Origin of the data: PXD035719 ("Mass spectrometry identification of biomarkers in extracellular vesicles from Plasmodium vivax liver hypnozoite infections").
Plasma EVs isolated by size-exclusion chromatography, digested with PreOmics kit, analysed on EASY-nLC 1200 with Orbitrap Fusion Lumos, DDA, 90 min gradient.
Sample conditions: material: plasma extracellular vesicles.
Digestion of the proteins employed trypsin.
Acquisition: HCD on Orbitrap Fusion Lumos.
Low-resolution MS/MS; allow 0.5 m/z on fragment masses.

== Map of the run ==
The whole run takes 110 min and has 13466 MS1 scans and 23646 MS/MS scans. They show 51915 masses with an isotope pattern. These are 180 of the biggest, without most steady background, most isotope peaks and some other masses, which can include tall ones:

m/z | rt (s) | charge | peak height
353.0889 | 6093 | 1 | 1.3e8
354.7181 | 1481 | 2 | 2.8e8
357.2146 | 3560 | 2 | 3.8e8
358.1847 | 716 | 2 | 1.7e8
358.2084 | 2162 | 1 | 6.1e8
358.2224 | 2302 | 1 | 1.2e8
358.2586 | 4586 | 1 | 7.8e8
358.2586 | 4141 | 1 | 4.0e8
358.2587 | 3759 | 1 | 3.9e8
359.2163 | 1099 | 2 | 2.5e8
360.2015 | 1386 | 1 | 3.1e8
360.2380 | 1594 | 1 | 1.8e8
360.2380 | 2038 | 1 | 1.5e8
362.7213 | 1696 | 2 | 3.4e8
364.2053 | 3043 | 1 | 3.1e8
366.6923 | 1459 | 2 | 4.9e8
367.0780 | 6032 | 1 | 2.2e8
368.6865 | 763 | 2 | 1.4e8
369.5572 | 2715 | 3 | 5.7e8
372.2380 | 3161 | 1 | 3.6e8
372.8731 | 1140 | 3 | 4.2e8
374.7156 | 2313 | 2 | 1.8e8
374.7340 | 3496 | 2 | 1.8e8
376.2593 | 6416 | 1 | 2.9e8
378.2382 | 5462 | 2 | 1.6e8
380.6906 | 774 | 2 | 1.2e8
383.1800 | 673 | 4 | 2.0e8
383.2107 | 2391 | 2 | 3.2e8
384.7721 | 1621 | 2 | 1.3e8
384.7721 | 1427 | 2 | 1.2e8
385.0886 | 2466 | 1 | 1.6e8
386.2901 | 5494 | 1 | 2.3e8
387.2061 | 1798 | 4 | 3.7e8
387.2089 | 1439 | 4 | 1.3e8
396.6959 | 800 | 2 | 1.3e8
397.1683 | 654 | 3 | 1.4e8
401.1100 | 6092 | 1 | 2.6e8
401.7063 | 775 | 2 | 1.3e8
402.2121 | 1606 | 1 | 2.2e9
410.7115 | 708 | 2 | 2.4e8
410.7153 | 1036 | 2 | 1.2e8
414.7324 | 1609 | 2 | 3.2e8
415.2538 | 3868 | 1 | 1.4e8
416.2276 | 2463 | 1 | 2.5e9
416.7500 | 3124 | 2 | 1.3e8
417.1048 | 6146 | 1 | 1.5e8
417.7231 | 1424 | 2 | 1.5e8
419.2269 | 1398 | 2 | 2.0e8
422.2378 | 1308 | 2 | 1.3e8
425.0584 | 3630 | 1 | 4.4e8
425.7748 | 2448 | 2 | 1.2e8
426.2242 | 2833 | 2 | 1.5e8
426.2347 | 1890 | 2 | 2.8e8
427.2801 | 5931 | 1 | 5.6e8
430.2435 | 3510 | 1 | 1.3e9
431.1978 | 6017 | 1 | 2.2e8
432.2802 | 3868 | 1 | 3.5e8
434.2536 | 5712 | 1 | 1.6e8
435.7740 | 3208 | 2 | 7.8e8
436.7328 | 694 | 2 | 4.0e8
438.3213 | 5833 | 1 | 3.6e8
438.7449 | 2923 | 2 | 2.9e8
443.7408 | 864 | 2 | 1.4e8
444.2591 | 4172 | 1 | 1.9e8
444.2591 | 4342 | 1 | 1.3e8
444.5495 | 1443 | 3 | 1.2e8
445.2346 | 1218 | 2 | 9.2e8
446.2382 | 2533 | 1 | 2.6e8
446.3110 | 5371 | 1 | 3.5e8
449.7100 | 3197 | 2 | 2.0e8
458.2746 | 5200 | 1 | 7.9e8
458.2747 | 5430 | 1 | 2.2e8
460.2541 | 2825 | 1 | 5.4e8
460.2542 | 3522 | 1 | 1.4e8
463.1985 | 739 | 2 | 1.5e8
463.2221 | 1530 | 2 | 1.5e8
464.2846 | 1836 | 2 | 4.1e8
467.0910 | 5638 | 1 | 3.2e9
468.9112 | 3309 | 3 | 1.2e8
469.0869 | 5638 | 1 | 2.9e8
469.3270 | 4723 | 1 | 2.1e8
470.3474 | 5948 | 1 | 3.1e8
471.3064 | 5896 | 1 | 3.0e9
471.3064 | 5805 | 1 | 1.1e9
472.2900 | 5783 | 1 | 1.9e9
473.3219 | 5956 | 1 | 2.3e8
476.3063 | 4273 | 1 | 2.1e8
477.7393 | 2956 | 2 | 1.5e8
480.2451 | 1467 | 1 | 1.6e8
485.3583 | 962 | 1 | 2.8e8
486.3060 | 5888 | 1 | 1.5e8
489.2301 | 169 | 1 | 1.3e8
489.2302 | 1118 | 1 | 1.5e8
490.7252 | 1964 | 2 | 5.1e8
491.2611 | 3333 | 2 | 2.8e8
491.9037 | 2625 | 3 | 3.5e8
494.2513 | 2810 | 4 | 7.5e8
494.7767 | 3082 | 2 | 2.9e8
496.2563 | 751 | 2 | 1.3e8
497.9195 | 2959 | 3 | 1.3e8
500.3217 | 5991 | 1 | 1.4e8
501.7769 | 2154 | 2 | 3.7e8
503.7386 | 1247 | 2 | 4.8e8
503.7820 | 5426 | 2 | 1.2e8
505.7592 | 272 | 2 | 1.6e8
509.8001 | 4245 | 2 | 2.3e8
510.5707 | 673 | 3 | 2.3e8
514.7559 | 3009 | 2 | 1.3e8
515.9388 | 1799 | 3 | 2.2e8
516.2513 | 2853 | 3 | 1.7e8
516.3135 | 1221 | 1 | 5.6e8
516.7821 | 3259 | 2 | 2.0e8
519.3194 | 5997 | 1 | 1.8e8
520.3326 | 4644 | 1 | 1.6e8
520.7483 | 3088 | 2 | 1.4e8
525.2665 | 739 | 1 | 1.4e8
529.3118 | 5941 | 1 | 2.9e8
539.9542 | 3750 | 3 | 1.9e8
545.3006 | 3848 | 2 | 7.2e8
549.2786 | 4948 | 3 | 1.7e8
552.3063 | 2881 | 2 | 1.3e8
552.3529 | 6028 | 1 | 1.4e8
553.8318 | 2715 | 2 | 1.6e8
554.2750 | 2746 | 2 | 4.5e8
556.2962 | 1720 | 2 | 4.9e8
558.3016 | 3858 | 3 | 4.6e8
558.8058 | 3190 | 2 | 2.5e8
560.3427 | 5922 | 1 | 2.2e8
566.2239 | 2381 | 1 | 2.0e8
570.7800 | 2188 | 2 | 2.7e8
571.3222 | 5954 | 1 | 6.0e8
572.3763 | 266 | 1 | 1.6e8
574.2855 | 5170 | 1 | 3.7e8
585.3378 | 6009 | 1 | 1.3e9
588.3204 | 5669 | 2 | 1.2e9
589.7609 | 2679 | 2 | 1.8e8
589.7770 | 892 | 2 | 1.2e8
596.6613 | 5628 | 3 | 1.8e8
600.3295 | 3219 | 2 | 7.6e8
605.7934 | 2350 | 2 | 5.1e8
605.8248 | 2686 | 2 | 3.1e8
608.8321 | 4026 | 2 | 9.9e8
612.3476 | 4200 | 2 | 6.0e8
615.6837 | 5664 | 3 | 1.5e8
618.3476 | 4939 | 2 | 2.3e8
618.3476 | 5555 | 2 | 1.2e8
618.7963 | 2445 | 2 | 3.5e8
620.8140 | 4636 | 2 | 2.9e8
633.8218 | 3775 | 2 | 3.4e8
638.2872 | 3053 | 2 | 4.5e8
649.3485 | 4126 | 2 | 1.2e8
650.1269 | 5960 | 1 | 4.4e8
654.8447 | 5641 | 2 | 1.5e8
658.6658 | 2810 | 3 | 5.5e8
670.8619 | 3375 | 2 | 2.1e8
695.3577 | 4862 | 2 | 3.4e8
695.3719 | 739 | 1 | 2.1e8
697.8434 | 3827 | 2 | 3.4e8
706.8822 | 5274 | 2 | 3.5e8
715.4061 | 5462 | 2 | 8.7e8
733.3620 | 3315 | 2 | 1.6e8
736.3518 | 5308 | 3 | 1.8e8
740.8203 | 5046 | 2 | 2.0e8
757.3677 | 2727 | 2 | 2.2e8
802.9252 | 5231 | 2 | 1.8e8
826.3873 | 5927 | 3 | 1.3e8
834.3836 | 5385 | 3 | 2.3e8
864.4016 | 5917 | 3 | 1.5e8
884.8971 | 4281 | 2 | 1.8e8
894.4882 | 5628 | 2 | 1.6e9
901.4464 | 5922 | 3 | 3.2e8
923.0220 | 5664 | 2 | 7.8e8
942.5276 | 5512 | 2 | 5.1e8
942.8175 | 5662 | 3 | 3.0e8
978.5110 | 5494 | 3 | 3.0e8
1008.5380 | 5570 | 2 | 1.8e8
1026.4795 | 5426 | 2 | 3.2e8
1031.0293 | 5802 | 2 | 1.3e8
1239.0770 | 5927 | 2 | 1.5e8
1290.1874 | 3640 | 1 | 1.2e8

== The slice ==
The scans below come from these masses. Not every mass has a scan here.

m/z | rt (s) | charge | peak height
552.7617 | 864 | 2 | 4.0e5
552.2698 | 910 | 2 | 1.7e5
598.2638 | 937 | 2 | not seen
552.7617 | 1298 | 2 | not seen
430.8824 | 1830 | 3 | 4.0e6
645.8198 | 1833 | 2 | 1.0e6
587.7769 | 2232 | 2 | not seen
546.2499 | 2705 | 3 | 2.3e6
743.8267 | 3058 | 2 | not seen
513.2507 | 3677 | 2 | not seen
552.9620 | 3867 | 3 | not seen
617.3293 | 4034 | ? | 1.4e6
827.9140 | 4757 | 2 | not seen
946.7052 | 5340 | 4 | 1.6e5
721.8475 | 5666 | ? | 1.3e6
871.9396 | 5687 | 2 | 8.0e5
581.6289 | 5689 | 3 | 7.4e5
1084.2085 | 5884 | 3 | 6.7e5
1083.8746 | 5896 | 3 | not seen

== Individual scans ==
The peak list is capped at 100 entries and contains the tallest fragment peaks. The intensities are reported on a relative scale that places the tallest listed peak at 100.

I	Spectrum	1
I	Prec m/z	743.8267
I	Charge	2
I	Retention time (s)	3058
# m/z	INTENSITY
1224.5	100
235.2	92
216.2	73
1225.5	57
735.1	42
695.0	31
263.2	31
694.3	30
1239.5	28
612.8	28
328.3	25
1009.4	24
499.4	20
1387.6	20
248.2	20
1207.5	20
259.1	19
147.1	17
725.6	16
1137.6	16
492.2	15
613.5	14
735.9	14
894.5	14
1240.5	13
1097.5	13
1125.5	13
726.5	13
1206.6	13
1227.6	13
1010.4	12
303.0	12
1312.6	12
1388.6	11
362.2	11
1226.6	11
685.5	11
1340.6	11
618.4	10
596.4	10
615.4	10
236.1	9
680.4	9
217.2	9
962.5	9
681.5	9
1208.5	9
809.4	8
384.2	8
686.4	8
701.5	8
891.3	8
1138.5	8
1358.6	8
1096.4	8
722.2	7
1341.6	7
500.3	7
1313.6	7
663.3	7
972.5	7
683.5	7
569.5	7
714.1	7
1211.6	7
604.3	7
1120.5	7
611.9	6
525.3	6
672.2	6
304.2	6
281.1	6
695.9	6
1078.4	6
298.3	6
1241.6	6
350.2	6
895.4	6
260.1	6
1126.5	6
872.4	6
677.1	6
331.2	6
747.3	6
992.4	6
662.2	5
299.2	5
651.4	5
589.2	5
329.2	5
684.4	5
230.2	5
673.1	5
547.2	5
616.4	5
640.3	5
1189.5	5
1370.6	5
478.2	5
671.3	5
Sequence: VYSQDFEAYNTK, carrying a sodium ion in place of a proton (+21.982 Da) at an undetermined site, probability 0.90
Fragment ions:
* 1224.5 = y10+
* 235.2 = a2+
* 1225.5 = y10+ isotope
* 735.1 = precursor-H2O++
* 263.2 = b2+
* 694.3 = y11++
* 1239.5 = b10+
* 612.8 = y10++
* 1009.4 = y8+
* 1387.6 = y11+
* 248.2 = y2+
* 1207.5 = y10-NH3+
* 147.1 = y1+
* 1137.6 = y9+
* 1240.5 = b10+ isotope
* 1097.5 = a9+
* 1125.5 = b9+
* 1206.6 = y10-H2O+
* 1010.4 = y8+ isotope
* 1312.6 = a11+
* 1388.6 = y11+ isotope
* 362.2 = y3+
* 685.5 = y11-H2O++
* 1340.6 = b11+
* 596.4 = y5+
* 615.4 = b5+
* 962.5 = b8+
* 1208.5 = y10-NH3+ isotope
* 891.3 = b7+
* 1138.5 = y9+ isotope
* 1341.6 = b11+ isotope
* 1211.6 = a10+
* 1120.5 = y9-NH3+
* 525.3 = y4+
* 350.2 = b3+
* 1126.5 = b9+ isotope
* 872.4 = y7+
* 992.4 = y8-NH3+
* 230.2 = y2-H2O+
* 616.4 = b5+ isotope
* 1370.6 = y11-NH3+
* 478.2 = b4+

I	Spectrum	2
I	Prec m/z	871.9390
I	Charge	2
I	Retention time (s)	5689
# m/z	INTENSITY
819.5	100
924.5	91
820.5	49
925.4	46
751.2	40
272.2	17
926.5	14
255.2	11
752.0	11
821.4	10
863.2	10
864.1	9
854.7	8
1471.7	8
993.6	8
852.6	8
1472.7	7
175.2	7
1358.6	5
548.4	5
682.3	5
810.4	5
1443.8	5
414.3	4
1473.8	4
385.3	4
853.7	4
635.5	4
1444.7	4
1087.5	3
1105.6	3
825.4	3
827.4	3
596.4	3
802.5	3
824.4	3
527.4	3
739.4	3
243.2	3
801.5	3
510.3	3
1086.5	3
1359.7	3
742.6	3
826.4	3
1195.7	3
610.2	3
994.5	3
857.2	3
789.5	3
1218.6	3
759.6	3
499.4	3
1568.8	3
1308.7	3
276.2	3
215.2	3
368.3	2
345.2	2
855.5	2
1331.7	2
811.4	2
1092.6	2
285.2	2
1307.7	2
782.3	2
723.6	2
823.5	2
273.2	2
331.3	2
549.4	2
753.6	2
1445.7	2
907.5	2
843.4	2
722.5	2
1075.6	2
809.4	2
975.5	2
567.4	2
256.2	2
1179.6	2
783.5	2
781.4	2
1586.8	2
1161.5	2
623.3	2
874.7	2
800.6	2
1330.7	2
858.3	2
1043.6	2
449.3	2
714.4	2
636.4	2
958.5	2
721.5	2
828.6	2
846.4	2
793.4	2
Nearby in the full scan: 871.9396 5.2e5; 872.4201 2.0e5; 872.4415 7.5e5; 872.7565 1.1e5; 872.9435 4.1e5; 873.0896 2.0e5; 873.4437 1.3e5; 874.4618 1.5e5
Sequence: IEGNLIFDPSSYLPR, carrying a sodium ion in place of a proton (+21.982 Da) at an undetermined site, probability 0.90
Fragment ions:
* 819.5 = y7+
* 924.5 = b8+
* 820.5 = y7+ isotope
* 925.4 = b8+ isotope
* 751.2 = y13++
* 272.2 = y2+ or a3+
* 255.2 = y2-NH3+
* 863.2 = precursor-H2O++
* 1471.7 = b13+
* 993.6 = a9+
* 1472.7 = b13+ isotope
* 175.2 = y1+
* 1358.6 = b12+
* 548.4 = y4+
* 414.3 = b4+
* 385.3 = y3+
* 635.5 = y5+
* 802.5 = y7-NH3+
* 527.4 = b5+
* 243.2 = b2+
* 801.5 = y7-H2O+
* 510.3 = b5-NH3+
* 1086.5 = y9-NH3+
* 1359.7 = b12+ isotope
* 1195.7 = b11+
* 499.4 = a5+
* 1568.8 = b14+
* 215.2 = a2+
* 368.3 = y3-NH3+
* 549.4 = y4+ isotope
* 907.5 = b8-NH3+
* 722.5 = y6+
* 636.4 = y5+ isotope

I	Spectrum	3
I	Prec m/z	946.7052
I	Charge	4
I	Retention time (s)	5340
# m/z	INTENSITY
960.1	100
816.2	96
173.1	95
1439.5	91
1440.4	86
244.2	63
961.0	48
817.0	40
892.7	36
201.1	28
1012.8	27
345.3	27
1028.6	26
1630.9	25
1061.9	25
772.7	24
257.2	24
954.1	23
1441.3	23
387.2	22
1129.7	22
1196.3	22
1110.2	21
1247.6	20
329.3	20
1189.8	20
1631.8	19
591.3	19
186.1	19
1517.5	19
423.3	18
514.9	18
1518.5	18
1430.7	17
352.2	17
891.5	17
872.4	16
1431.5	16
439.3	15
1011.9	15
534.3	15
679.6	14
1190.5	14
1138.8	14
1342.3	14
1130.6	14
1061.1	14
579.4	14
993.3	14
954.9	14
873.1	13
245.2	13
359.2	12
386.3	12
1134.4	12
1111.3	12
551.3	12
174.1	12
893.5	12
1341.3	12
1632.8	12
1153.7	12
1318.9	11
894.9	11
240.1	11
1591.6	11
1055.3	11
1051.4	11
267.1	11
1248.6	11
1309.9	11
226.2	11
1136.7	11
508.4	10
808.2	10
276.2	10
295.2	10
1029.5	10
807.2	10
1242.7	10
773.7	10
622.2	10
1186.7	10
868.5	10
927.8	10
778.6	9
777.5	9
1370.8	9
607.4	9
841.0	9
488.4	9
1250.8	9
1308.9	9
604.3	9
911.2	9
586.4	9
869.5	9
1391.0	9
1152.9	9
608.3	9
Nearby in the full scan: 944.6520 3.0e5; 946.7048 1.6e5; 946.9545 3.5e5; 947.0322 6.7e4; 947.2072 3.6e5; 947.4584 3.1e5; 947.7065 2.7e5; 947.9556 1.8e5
Sequence: TVQGAFFGVPVYKDHENC(triox)ISGEDITHNGIVYTPK, probability 0.80
Fragment ions:
* 960.1 = y25+++
* 816.2 = y15++
* 173.1 = a2+
* 1439.5 = y25++
* 244.2 = y2+
* 201.1 = b2+
* 345.3 = y3+
* 1028.6 = y9+
* 1630.9 = y15+
* 772.7 = y14++
* 1129.7 = y10+
* 329.3 = b3+
* 1631.8 = y15+ isotope
* 1517.5 = y27++
* 514.9 = y9++
* 891.5 = y8+
* 439.3 = b5-H2O+
* 679.6 = y12++
* 1130.6 = y10+ isotope
* 386.3 = b4+
* 1341.3 = y23++
* 226.2 = y2-H2O+
* 508.4 = y4+
* 1029.5 = y9+ isotope
* 1242.7 = y11+
* 777.5 = y7+
* 607.4 = y5+
* 604.3 = b6+
* 586.4 = b6-H2O+
* 1391.0 = y24++

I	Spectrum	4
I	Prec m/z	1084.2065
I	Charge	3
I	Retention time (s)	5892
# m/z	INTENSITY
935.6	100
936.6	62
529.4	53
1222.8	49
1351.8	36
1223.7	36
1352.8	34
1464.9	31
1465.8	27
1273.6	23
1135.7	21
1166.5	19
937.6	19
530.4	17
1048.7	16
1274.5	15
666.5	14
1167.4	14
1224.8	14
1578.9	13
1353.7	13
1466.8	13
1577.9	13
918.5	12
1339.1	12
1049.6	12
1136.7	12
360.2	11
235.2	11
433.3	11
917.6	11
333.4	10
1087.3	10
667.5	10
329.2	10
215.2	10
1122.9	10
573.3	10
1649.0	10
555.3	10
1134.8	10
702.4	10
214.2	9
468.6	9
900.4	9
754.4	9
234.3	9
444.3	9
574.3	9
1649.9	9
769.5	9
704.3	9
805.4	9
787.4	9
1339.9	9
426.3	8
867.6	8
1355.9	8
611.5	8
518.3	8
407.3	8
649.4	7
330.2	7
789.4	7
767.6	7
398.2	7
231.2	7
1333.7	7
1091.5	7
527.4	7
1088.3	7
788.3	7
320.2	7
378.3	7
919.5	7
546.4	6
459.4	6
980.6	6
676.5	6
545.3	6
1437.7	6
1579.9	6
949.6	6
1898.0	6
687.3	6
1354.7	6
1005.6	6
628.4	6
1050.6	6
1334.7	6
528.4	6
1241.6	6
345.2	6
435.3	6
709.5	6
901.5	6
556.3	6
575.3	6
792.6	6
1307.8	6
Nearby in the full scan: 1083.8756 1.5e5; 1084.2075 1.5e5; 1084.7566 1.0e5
Sequence: GGVDDEMTLSAYITM(ox)ALLESSLPATHPVVSK isolated at M+2, probability 0.99
Fragment ions:
* 935.6 = y9+
* 936.6 = y9+ isotope
* 529.4 = y5+
* 1222.8 = y12+ or y23++
* 1351.8 = y13+
* 1464.9 = y14+
* 1465.8 = y14+ isotope
* 1273.6 = y24++
* 1135.7 = y11+
* 1166.5 = y22++
* 530.4 = y5+ isotope
* 1048.7 = y10+
* 666.5 = y6+
* 1578.9 = y15+ isotope
* 1577.9 = y15+
* 918.5 = b9+
* 1339.1 = y25++
* 1049.6 = y10+ isotope
* 1136.7 = y11+ isotope
* 917.6 = y9-H2O+
* 333.4 = y3+
* 1087.3 = y20++
* 329.2 = b4+
* 1122.9 = y21++
* 573.3 = b6+
* 1649.0 = y16+
* 555.3 = b6-H2O+
* 214.2 = b3+
* 468.6 = y9++
* 900.4 = b9-H2O+
* 234.3 = y2+
* 444.3 = b5+
* 1649.9 = y16+ isotope
* 704.3 = b7+
* 805.4 = b8+
* 787.4 = b8-H2O+
* 426.3 = b5-H2O+
* 649.4 = y6-NH3+
* 789.4 = y15++
* 767.6 = y7+
* 1333.7 = y13-H2O+
* 919.5 = b9+ isotope
* 545.3 = a6+
* 1898.0 = b18+
* 1241.6 = b24++
* 901.5 = b9-H2O+ isotope

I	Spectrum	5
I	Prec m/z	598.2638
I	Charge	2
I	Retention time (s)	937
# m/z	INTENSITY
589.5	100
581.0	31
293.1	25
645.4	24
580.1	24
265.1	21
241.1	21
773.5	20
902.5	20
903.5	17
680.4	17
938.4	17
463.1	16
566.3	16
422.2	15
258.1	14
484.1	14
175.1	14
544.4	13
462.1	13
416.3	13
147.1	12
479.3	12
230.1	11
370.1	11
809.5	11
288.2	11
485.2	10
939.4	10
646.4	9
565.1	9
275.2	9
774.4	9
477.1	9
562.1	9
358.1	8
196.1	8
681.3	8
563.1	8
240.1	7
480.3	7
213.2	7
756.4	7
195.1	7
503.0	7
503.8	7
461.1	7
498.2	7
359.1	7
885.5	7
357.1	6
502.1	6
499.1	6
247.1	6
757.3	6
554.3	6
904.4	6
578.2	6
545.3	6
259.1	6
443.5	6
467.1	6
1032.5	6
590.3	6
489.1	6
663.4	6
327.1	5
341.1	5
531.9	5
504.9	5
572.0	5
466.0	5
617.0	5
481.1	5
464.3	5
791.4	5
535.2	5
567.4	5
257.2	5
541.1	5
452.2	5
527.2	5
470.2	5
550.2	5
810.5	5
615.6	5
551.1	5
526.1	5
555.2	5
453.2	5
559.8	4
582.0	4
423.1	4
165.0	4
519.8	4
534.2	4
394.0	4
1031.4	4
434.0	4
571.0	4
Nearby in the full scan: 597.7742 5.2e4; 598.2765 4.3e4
Sequence: QEEENSGFQK, probability 0.99
Fragment ions:
* 589.5 = precursor-H2O++
* 241.1 = b2-NH3+
* 680.4 = y6+
* 938.4 = y8+
* 566.3 = y5+
* 422.2 = y3+
* 258.1 = b2+
* 147.1 = y1+
* 479.3 = y4+
* 230.1 = a2+
* 370.1 = b3-NH3+
* 809.5 = y7+
* 939.4 = y8+ isotope
* 275.2 = y2+
* 681.3 = y6+ isotope
* 240.1 = b2-H2O+
* 498.2 = b4-H2O+
* 1032.5 = b9-NH3+
* 791.4 = y7-H2O+
* 567.4 = y5+ isotope
* 257.2 = y2-H2O+
* 810.5 = y7+ isotope
* 423.1 = y3+ isotope
* 1031.4 = b9-H2O+

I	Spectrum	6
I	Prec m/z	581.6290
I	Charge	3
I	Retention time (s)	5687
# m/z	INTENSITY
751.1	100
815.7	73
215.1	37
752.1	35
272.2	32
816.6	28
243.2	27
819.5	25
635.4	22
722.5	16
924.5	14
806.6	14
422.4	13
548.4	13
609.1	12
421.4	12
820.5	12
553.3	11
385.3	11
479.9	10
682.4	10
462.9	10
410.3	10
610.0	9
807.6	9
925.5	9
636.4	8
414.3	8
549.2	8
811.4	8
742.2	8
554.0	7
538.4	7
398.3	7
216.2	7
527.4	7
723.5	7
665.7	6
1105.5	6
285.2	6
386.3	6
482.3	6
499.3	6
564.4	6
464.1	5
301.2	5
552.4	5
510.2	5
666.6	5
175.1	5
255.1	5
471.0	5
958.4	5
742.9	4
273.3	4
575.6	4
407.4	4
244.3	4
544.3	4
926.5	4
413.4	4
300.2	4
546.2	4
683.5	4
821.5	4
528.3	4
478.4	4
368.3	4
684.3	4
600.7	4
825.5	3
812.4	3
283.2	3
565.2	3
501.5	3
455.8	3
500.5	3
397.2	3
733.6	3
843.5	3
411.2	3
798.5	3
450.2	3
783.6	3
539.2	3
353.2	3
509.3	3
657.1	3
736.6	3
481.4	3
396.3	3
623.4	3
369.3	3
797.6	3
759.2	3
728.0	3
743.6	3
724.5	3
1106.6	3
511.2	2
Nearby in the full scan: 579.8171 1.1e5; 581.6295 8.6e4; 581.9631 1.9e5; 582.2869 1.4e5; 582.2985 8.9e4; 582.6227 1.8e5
The same neutral mass as scan 2, at another charge and at about the same time. The peaks in common include scan 2's b5+, b8+, y1+, y3+, y4+, y5+, y7+ and y13++.
Sequence: IEGNLIFDPSSYLPR with a sodium ion in place of a proton (+21.982 Da) (unlocalised), probability 0.90
Fragment ions:
* 751.1 = y13++
* 815.7 = y14++
* 215.1 = a2+
* 272.2 = y2+
* 243.2 = b2+
* 819.5 = y7+
* 635.4 = y5+
* 722.5 = y6+ or y12++
* 924.5 = b8+
* 806.6 = y14-H2O++
* 548.4 = y4+
* 609.1 = y10++
* 820.5 = y7+ isotope
* 385.3 = y3+
* 462.9 = b8++
* 410.3 = y7++
* 925.5 = b8+ isotope
* 636.4 = y5+ isotope
* 414.3 = b4+
* 527.4 = b5+
* 552.4 = y9++
* 175.1 = y1+
* 300.2 = b3+
* 368.3 = y3-NH3+
* 397.2 = b4-NH3+
* 509.3 = b5-H2O+
* 623.4 = b6-NH3+

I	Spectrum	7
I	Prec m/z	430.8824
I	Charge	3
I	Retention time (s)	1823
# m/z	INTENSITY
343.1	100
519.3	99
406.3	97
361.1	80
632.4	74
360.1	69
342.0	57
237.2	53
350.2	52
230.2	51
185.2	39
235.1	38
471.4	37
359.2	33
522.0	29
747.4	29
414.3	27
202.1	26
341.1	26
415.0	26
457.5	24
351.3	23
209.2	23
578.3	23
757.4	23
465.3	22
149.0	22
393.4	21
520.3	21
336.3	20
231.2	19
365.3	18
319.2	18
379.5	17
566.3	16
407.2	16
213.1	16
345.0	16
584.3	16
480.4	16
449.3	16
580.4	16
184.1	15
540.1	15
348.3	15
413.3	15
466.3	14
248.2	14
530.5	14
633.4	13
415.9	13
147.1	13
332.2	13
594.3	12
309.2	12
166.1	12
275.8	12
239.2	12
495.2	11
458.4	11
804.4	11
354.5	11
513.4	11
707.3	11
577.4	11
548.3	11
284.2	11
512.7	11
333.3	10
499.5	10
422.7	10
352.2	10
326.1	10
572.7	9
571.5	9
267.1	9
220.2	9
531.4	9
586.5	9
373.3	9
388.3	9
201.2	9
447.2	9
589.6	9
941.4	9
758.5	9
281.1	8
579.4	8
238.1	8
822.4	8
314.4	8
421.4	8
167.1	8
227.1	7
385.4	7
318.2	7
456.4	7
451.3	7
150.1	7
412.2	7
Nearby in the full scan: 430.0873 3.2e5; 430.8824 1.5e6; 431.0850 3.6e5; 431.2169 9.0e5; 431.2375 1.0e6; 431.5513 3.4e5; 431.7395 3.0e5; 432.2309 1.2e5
Sequence: LVHVEEPHTET, probability 0.99
Fragment ions:
* 360.1 = y9+++
* 350.2 = y3+ or b3+
* 185.2 = a2+
* 471.4 = y8++ or b8++
* 522.0 = b9++
* 578.3 = b5+
* 213.1 = b2+
* 584.3 = y5+
* 449.3 = b4+
* 540.1 = y9++
* 332.2 = b3-H2O+ or y3-H2O+
* 804.4 = b7+
* 707.3 = b6+
* 586.5 = b10++
* 589.6 = y10++
* 941.4 = y8+ or b8+
* 579.4 = b5+ isotope

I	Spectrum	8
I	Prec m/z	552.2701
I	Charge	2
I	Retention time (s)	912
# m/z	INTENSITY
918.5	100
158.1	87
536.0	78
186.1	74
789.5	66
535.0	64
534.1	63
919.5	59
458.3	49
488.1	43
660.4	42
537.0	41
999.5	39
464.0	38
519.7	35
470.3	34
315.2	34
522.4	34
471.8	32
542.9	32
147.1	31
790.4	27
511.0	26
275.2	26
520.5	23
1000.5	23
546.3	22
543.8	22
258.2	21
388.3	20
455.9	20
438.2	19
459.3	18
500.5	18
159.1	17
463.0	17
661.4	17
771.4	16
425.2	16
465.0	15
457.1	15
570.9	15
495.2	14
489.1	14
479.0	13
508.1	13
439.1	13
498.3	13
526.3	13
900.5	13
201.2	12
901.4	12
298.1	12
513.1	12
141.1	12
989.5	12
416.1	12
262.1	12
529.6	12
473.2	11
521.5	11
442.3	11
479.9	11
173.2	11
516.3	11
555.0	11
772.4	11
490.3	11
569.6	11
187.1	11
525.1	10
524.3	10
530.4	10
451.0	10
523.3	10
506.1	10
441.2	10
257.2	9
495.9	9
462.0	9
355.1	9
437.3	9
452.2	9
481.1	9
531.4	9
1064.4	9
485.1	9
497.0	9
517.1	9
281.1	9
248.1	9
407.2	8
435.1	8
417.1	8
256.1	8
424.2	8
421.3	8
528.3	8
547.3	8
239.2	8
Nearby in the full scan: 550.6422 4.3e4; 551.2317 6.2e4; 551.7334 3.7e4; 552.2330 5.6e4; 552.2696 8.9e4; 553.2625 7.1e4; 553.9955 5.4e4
Sequence: NAEENSAIQK, probability 0.99
Fragment ions:
* 918.5 = y8+
* 158.1 = a2+
* 186.1 = b2+
* 789.5 = y7+
* 919.5 = y8+ isotope
* 660.4 = y6+
* 315.2 = b3+
* 147.1 = y1+
* 790.4 = y7+ isotope
* 275.2 = y2+
* 546.3 = y5+
* 258.2 = y2-NH3+
* 388.3 = y3+
* 459.3 = y4+
* 661.4 = y6+ isotope
* 771.4 = y7-H2O+
* 900.5 = y8-H2O+
* 298.1 = b3-NH3+
* 989.5 = y9+
* 442.3 = y4-NH3+
* 257.2 = y2-H2O+
* 547.3 = y5+ isotope

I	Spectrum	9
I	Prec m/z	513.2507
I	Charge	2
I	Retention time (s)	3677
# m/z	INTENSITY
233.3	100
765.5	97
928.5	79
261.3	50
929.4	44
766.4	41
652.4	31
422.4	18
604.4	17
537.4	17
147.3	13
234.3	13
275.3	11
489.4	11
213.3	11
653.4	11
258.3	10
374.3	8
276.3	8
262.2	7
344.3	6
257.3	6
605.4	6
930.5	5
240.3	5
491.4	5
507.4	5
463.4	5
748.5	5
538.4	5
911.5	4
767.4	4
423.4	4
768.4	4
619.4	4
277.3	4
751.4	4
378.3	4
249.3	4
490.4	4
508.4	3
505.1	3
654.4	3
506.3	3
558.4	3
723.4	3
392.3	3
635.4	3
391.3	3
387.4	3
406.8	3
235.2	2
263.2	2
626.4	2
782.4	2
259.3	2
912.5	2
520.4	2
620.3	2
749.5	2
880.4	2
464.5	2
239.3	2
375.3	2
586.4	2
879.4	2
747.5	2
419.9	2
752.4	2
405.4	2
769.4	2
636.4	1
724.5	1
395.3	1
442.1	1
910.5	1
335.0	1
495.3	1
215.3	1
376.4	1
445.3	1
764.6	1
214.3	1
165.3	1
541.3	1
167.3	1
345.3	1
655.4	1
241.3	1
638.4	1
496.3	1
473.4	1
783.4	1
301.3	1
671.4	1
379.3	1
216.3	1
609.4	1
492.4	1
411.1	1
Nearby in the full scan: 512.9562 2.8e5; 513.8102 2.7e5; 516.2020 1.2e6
Sequence: M(ox)LMNKMNK, probability 0.35; MLM(ox)NKMNK, probability 0.10
These differ only in where the modification sits.
Fragment ions for the leading candidate:
* 233.3 = a2+
* 765.5 = y6+
* 261.3 = y2+ or b2+
* 766.4 = y6+ isotope
* 147.3 = y1+
* 489.4 = b4-NH3+
* 490.4 = b4-NH3+ isotope
* 506.3 = b4+
* 520.4 = y4+

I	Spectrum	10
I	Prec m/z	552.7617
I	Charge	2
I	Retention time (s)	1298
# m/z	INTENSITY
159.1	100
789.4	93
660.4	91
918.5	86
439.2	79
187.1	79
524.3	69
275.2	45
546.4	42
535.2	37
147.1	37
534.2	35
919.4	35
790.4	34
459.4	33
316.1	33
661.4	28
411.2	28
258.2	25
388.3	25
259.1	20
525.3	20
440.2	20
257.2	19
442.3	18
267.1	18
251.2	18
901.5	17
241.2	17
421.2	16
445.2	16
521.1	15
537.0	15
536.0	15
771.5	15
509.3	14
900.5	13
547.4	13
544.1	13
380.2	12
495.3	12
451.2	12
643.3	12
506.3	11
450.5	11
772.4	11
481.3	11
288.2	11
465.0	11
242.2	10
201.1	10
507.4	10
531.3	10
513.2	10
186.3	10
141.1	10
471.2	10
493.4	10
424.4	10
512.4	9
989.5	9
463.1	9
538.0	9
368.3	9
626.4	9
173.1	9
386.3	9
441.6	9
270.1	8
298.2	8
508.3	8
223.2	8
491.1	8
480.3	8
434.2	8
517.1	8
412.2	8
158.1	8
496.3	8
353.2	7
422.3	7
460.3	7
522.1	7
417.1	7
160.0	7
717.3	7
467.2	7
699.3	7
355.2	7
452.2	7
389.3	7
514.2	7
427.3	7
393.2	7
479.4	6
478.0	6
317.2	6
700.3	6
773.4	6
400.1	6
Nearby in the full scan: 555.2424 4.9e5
Against scan 8, the neutral mass is about 0.98 Da heavier. The peaks in common include that scan's y2+, y3+, y4+, y5+, y6+, y7+, y8+ and y9+.
Sequence: N(deam)AEENSAIQK, probability 0.99
Fragment ions:
* 159.1 = a2+
* 789.4 = y7+
* 660.4 = y6+
* 918.5 = y8+
* 187.1 = b2+
* 275.2 = y2+
* 546.4 = y5+
* 147.1 = y1+
* 919.4 = y8+ isotope
* 790.4 = y7+ isotope
* 459.4 = y4+
* 316.1 = b3+
* 661.4 = y6+ isotope
* 258.2 = y2-NH3+
* 388.3 = y3+
* 257.2 = y2-H2O+
* 442.3 = y4-NH3+
* 901.5 = y8-NH3+
* 445.2 = b4+
* 771.5 = y7-H2O+
* 547.4 = y5+ isotope
* 544.1 = precursor-H2O++
* 495.3 = y9++
* 643.3 = y6-NH3+
* 288.2 = a3+
* 989.5 = y9+
* 298.2 = b3-H2O+
* 460.3 = y4+ isotope
* 417.1 = a4+
* 717.3 = b7+
* 699.3 = b7-H2O+
* 389.3 = y3+ isotope
* 427.3 = b4-H2O+

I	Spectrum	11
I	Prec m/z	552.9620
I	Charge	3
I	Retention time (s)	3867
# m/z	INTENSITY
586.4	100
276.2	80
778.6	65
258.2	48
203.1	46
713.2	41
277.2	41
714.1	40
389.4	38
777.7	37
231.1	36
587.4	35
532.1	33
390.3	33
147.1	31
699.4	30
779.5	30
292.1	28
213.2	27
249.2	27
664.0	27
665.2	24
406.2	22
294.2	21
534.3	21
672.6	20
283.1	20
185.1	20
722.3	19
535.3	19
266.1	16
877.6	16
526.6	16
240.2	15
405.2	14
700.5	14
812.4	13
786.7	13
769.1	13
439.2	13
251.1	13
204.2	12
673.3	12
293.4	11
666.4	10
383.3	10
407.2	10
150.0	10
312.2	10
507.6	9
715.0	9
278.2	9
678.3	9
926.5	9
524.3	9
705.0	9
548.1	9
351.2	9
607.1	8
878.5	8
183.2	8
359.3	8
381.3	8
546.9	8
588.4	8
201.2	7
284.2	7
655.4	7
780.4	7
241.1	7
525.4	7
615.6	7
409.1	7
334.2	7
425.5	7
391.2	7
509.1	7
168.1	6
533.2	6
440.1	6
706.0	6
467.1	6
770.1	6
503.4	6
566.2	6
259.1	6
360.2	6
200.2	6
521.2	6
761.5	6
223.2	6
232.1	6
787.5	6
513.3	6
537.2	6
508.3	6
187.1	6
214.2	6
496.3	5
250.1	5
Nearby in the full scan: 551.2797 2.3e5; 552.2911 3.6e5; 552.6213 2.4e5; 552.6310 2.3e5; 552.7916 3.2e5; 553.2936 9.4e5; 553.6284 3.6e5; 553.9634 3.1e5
Sequence: VIDHAIETEKMIEK isolated at M+1, probability 0.50
Fragment ions:
* 276.2 = y2+
* 778.6 = b7+
* 389.4 = y3+
* 777.7 = y6+
* 147.1 = y1+
* 779.5 = b7+ isotope
* 213.2 = b2+
* 722.3 = y12++

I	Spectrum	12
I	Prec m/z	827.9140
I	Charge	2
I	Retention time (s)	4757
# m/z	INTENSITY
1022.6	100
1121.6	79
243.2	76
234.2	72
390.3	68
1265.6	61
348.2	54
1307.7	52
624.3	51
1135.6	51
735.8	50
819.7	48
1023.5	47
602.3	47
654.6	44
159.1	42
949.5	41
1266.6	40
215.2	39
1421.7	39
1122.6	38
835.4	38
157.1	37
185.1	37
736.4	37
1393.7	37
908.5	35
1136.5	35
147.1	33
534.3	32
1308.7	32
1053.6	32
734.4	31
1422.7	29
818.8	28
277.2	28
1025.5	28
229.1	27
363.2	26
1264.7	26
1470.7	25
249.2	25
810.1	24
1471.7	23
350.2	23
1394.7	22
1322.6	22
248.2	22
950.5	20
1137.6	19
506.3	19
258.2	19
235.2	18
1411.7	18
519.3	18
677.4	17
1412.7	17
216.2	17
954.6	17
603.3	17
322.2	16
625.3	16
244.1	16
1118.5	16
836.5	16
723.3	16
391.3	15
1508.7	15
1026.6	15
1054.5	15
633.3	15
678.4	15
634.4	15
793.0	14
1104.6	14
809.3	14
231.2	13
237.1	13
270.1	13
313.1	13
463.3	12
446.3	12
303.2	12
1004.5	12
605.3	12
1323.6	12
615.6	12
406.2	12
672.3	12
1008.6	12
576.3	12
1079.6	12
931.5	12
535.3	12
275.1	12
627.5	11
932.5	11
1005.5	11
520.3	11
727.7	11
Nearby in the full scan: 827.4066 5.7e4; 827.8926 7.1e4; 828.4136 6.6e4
Sequence: ALYWVNGQVPDGVSK with a sodium ion in place of a proton (+21.982 Da); the site is not settled, probability 0.90
Fragment ions:
* 1022.6 = y10+
* 1121.6 = y11+
* 234.2 = y2+
* 390.3 = y4+
* 1265.6 = b11+
* 348.2 = b3+
* 1307.7 = y12+
* 624.3 = y6+
* 735.8 = y13++
* 1023.5 = y10+ isotope
* 654.6 = y12++
* 159.1 = imm(W)
* 1266.6 = b11+ isotope
* 1421.7 = b13+
* 1122.6 = y11+ isotope
* 157.1 = a2+
* 185.1 = b2+
* 908.5 = y9+
* 147.1 = y1+
* 534.3 = b4+
* 1308.7 = y12+ isotope
* 1422.7 = b13+ isotope
* 818.8 = precursor-H2O++
* 1470.7 = y13+
* 1471.7 = y13+ isotope
* 1322.6 = b12+
* 506.3 = a4+
* 625.3 = y6+ isotope
* 723.3 = y7+
* 391.3 = y4+ isotope
* 1508.7 = b14+
* 633.3 = b5+
* 1104.6 = y11-NH3+
* 1004.5 = y10-H2O+
* 605.3 = a5+
* 1323.6 = b12+ isotope
* 535.3 = b4+ isotope

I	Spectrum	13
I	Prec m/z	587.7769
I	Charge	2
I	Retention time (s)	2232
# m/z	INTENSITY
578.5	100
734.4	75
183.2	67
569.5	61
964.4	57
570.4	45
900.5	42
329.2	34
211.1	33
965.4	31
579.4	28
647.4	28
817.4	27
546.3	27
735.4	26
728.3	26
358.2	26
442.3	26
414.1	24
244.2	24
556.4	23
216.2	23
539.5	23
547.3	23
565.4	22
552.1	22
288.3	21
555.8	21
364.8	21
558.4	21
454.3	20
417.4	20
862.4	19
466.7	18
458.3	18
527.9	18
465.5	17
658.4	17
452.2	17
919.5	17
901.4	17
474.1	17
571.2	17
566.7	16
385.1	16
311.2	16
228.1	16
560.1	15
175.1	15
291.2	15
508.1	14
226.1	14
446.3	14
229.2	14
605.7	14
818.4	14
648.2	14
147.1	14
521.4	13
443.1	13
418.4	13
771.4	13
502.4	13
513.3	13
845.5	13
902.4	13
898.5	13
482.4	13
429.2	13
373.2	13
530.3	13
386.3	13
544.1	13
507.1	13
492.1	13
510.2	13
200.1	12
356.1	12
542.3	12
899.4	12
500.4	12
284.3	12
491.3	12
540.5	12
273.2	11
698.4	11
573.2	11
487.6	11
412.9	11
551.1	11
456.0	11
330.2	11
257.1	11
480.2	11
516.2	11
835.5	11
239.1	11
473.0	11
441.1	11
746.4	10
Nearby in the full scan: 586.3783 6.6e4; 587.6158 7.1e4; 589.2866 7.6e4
Sequence: PIM(ox)AEYYGSK, probability 0.99
Fragment ions:
* 578.5 = precursor-H2O++
* 183.2 = a2+
* 964.4 = y8+
* 211.1 = b2+
* 965.4 = y8+ isotope
* 817.4 = y7+
* 358.2 = b3+
* 558.4 = b5+
* 454.3 = y4+
* 291.2 = y3+
* 818.4 = y7+ isotope
* 147.1 = y1+
* 429.2 = b4+
* 746.4 = y6+

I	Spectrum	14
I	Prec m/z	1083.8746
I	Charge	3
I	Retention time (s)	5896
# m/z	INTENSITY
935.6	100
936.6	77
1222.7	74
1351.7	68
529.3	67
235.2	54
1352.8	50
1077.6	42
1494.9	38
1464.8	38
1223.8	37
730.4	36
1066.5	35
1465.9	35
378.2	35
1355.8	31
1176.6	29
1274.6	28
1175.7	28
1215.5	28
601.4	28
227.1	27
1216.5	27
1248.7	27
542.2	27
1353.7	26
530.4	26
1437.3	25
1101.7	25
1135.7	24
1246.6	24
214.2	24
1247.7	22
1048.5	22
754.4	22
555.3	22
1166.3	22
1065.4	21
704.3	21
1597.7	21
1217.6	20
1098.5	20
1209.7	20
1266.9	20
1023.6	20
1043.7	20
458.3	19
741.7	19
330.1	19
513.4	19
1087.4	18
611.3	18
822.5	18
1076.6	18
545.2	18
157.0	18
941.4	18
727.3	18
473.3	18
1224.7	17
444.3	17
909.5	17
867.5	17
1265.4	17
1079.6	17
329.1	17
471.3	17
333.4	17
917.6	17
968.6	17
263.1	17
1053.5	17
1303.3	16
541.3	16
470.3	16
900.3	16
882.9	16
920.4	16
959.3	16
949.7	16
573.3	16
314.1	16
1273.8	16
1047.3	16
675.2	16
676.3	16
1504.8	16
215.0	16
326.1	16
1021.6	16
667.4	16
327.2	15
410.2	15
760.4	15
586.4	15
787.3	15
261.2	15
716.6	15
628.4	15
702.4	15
Sequence: GGVDDEMTLSAYITM(ox)ALLESSLPATHPVVSK isolated at M+1, probability 0.98
Fragment ions:
* 935.6 = y9+
* 936.6 = y9+ isotope
* 1222.7 = y12+
* 1351.7 = y13+
* 529.3 = y5+
* 1352.8 = y13+ isotope
* 1077.6 = precursor-H2O+++
* 1464.8 = y14+
* 1223.8 = y12+ isotope
* 1465.9 = y14+ isotope
* 530.4 = y5+ isotope
* 1135.7 = y11+
* 214.2 = b3+
* 555.3 = b6-H2O+
* 1166.3 = y22++
* 704.3 = b7+
* 1087.4 = y20++
* 545.2 = a6+
* 444.3 = b5+
* 329.1 = b4+
* 333.4 = y3+
* 949.7 = b18++
* 573.3 = b6+
* 787.3 = b8-H2O+

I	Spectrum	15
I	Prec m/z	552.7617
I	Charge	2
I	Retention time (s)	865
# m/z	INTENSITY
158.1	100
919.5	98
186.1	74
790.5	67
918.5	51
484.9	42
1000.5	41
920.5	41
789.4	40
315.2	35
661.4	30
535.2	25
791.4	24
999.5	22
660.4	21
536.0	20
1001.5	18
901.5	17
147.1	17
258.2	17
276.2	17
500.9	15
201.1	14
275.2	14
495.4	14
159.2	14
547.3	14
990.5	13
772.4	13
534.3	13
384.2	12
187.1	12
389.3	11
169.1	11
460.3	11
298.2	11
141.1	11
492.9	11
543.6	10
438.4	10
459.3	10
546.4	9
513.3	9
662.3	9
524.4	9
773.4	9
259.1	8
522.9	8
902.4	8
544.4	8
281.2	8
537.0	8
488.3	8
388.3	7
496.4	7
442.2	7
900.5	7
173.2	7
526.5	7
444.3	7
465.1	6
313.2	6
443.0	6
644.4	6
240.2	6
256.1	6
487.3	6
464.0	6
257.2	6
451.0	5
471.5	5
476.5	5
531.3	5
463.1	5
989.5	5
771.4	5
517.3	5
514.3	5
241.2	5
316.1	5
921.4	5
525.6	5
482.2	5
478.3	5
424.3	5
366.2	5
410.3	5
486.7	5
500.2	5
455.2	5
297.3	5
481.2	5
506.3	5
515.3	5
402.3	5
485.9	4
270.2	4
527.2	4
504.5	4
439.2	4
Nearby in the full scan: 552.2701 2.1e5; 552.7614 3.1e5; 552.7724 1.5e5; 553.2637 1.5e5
Against scan 8, this peptide measures about 0.98 Da heavier. Recurring here: that scan's b2+, b3+ and y1+.
Sequence: NAEENSAIQ(deam)K, probability 0.60; NAEEN(deam)SAIQK, probability 0.30
These differ only in where the modification sits.
Fragment ions for the leading candidate:
* 158.1 = a2+
* 919.5 = y8+
* 186.1 = b2+
* 790.5 = y7+
* 920.5 = y8+ isotope
* 315.2 = b3+
* 661.4 = y6+
* 791.4 = y7+ isotope
* 901.5 = y8-H2O+
* 147.1 = y1+
* 258.2 = y2-H2O+
* 276.2 = y2+
* 547.3 = y5+
* 990.5 = y9+
* 772.4 = y7-H2O+
* 389.3 = y3+
* 169.1 = b2-NH3+
* 460.3 = y4+
* 298.2 = b3-NH3+
* 662.3 = y6+ isotope
* 444.3 = b4+
* 644.4 = y6-NH3+
* 297.3 = b3-H2O+

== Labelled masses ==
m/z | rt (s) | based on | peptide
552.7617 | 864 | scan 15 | NAEENSAIQ(deam)K (site uncertain)
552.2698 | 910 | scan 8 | NAEENSAIQK
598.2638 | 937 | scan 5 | QEEENSGFQK
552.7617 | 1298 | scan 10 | N(deam)AEENSAIQK
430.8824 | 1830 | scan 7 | LVHVEEPHTET
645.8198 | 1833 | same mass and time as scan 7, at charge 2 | LVHVEEPHTET
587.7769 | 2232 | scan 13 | PIM(ox)AEYYGSK
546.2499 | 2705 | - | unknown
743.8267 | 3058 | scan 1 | VYSQDFEAYNTK and a sodium ion in place of a proton (+21.982 Da), position not fixed by the fragments
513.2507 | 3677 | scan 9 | M(ox)LMNKMNK (only a guess)
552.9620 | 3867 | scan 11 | VIDHAIETEKMIEK isolated at M+1 (uncertain)
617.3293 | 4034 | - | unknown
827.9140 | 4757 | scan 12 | ALYWVNGQVPDGVSK and a sodium ion in place of a proton (+21.982 Da), position not fixed by the fragments
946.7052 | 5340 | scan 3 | TVQGAFFGVPVYKDHENC(triox)ISGEDITHNGIVYTPK (uncertain)
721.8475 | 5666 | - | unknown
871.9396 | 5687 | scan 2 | IEGNLIFDPSSYLPR with a sodium ion in place of a proton (+21.982 Da); the site is not settled
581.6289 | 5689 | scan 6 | IEGNLIFDPSSYLPR + a sodium ion in place of a proton (+21.982 Da) (site open)
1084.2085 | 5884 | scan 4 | GGVDDEMTLSAYITM(ox)ALLESSLPATHPVVSK isolated at M+2
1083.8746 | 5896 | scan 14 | GGVDDEMTLSAYITM(ox)ALLESSLPATHPVVSK isolated at M+1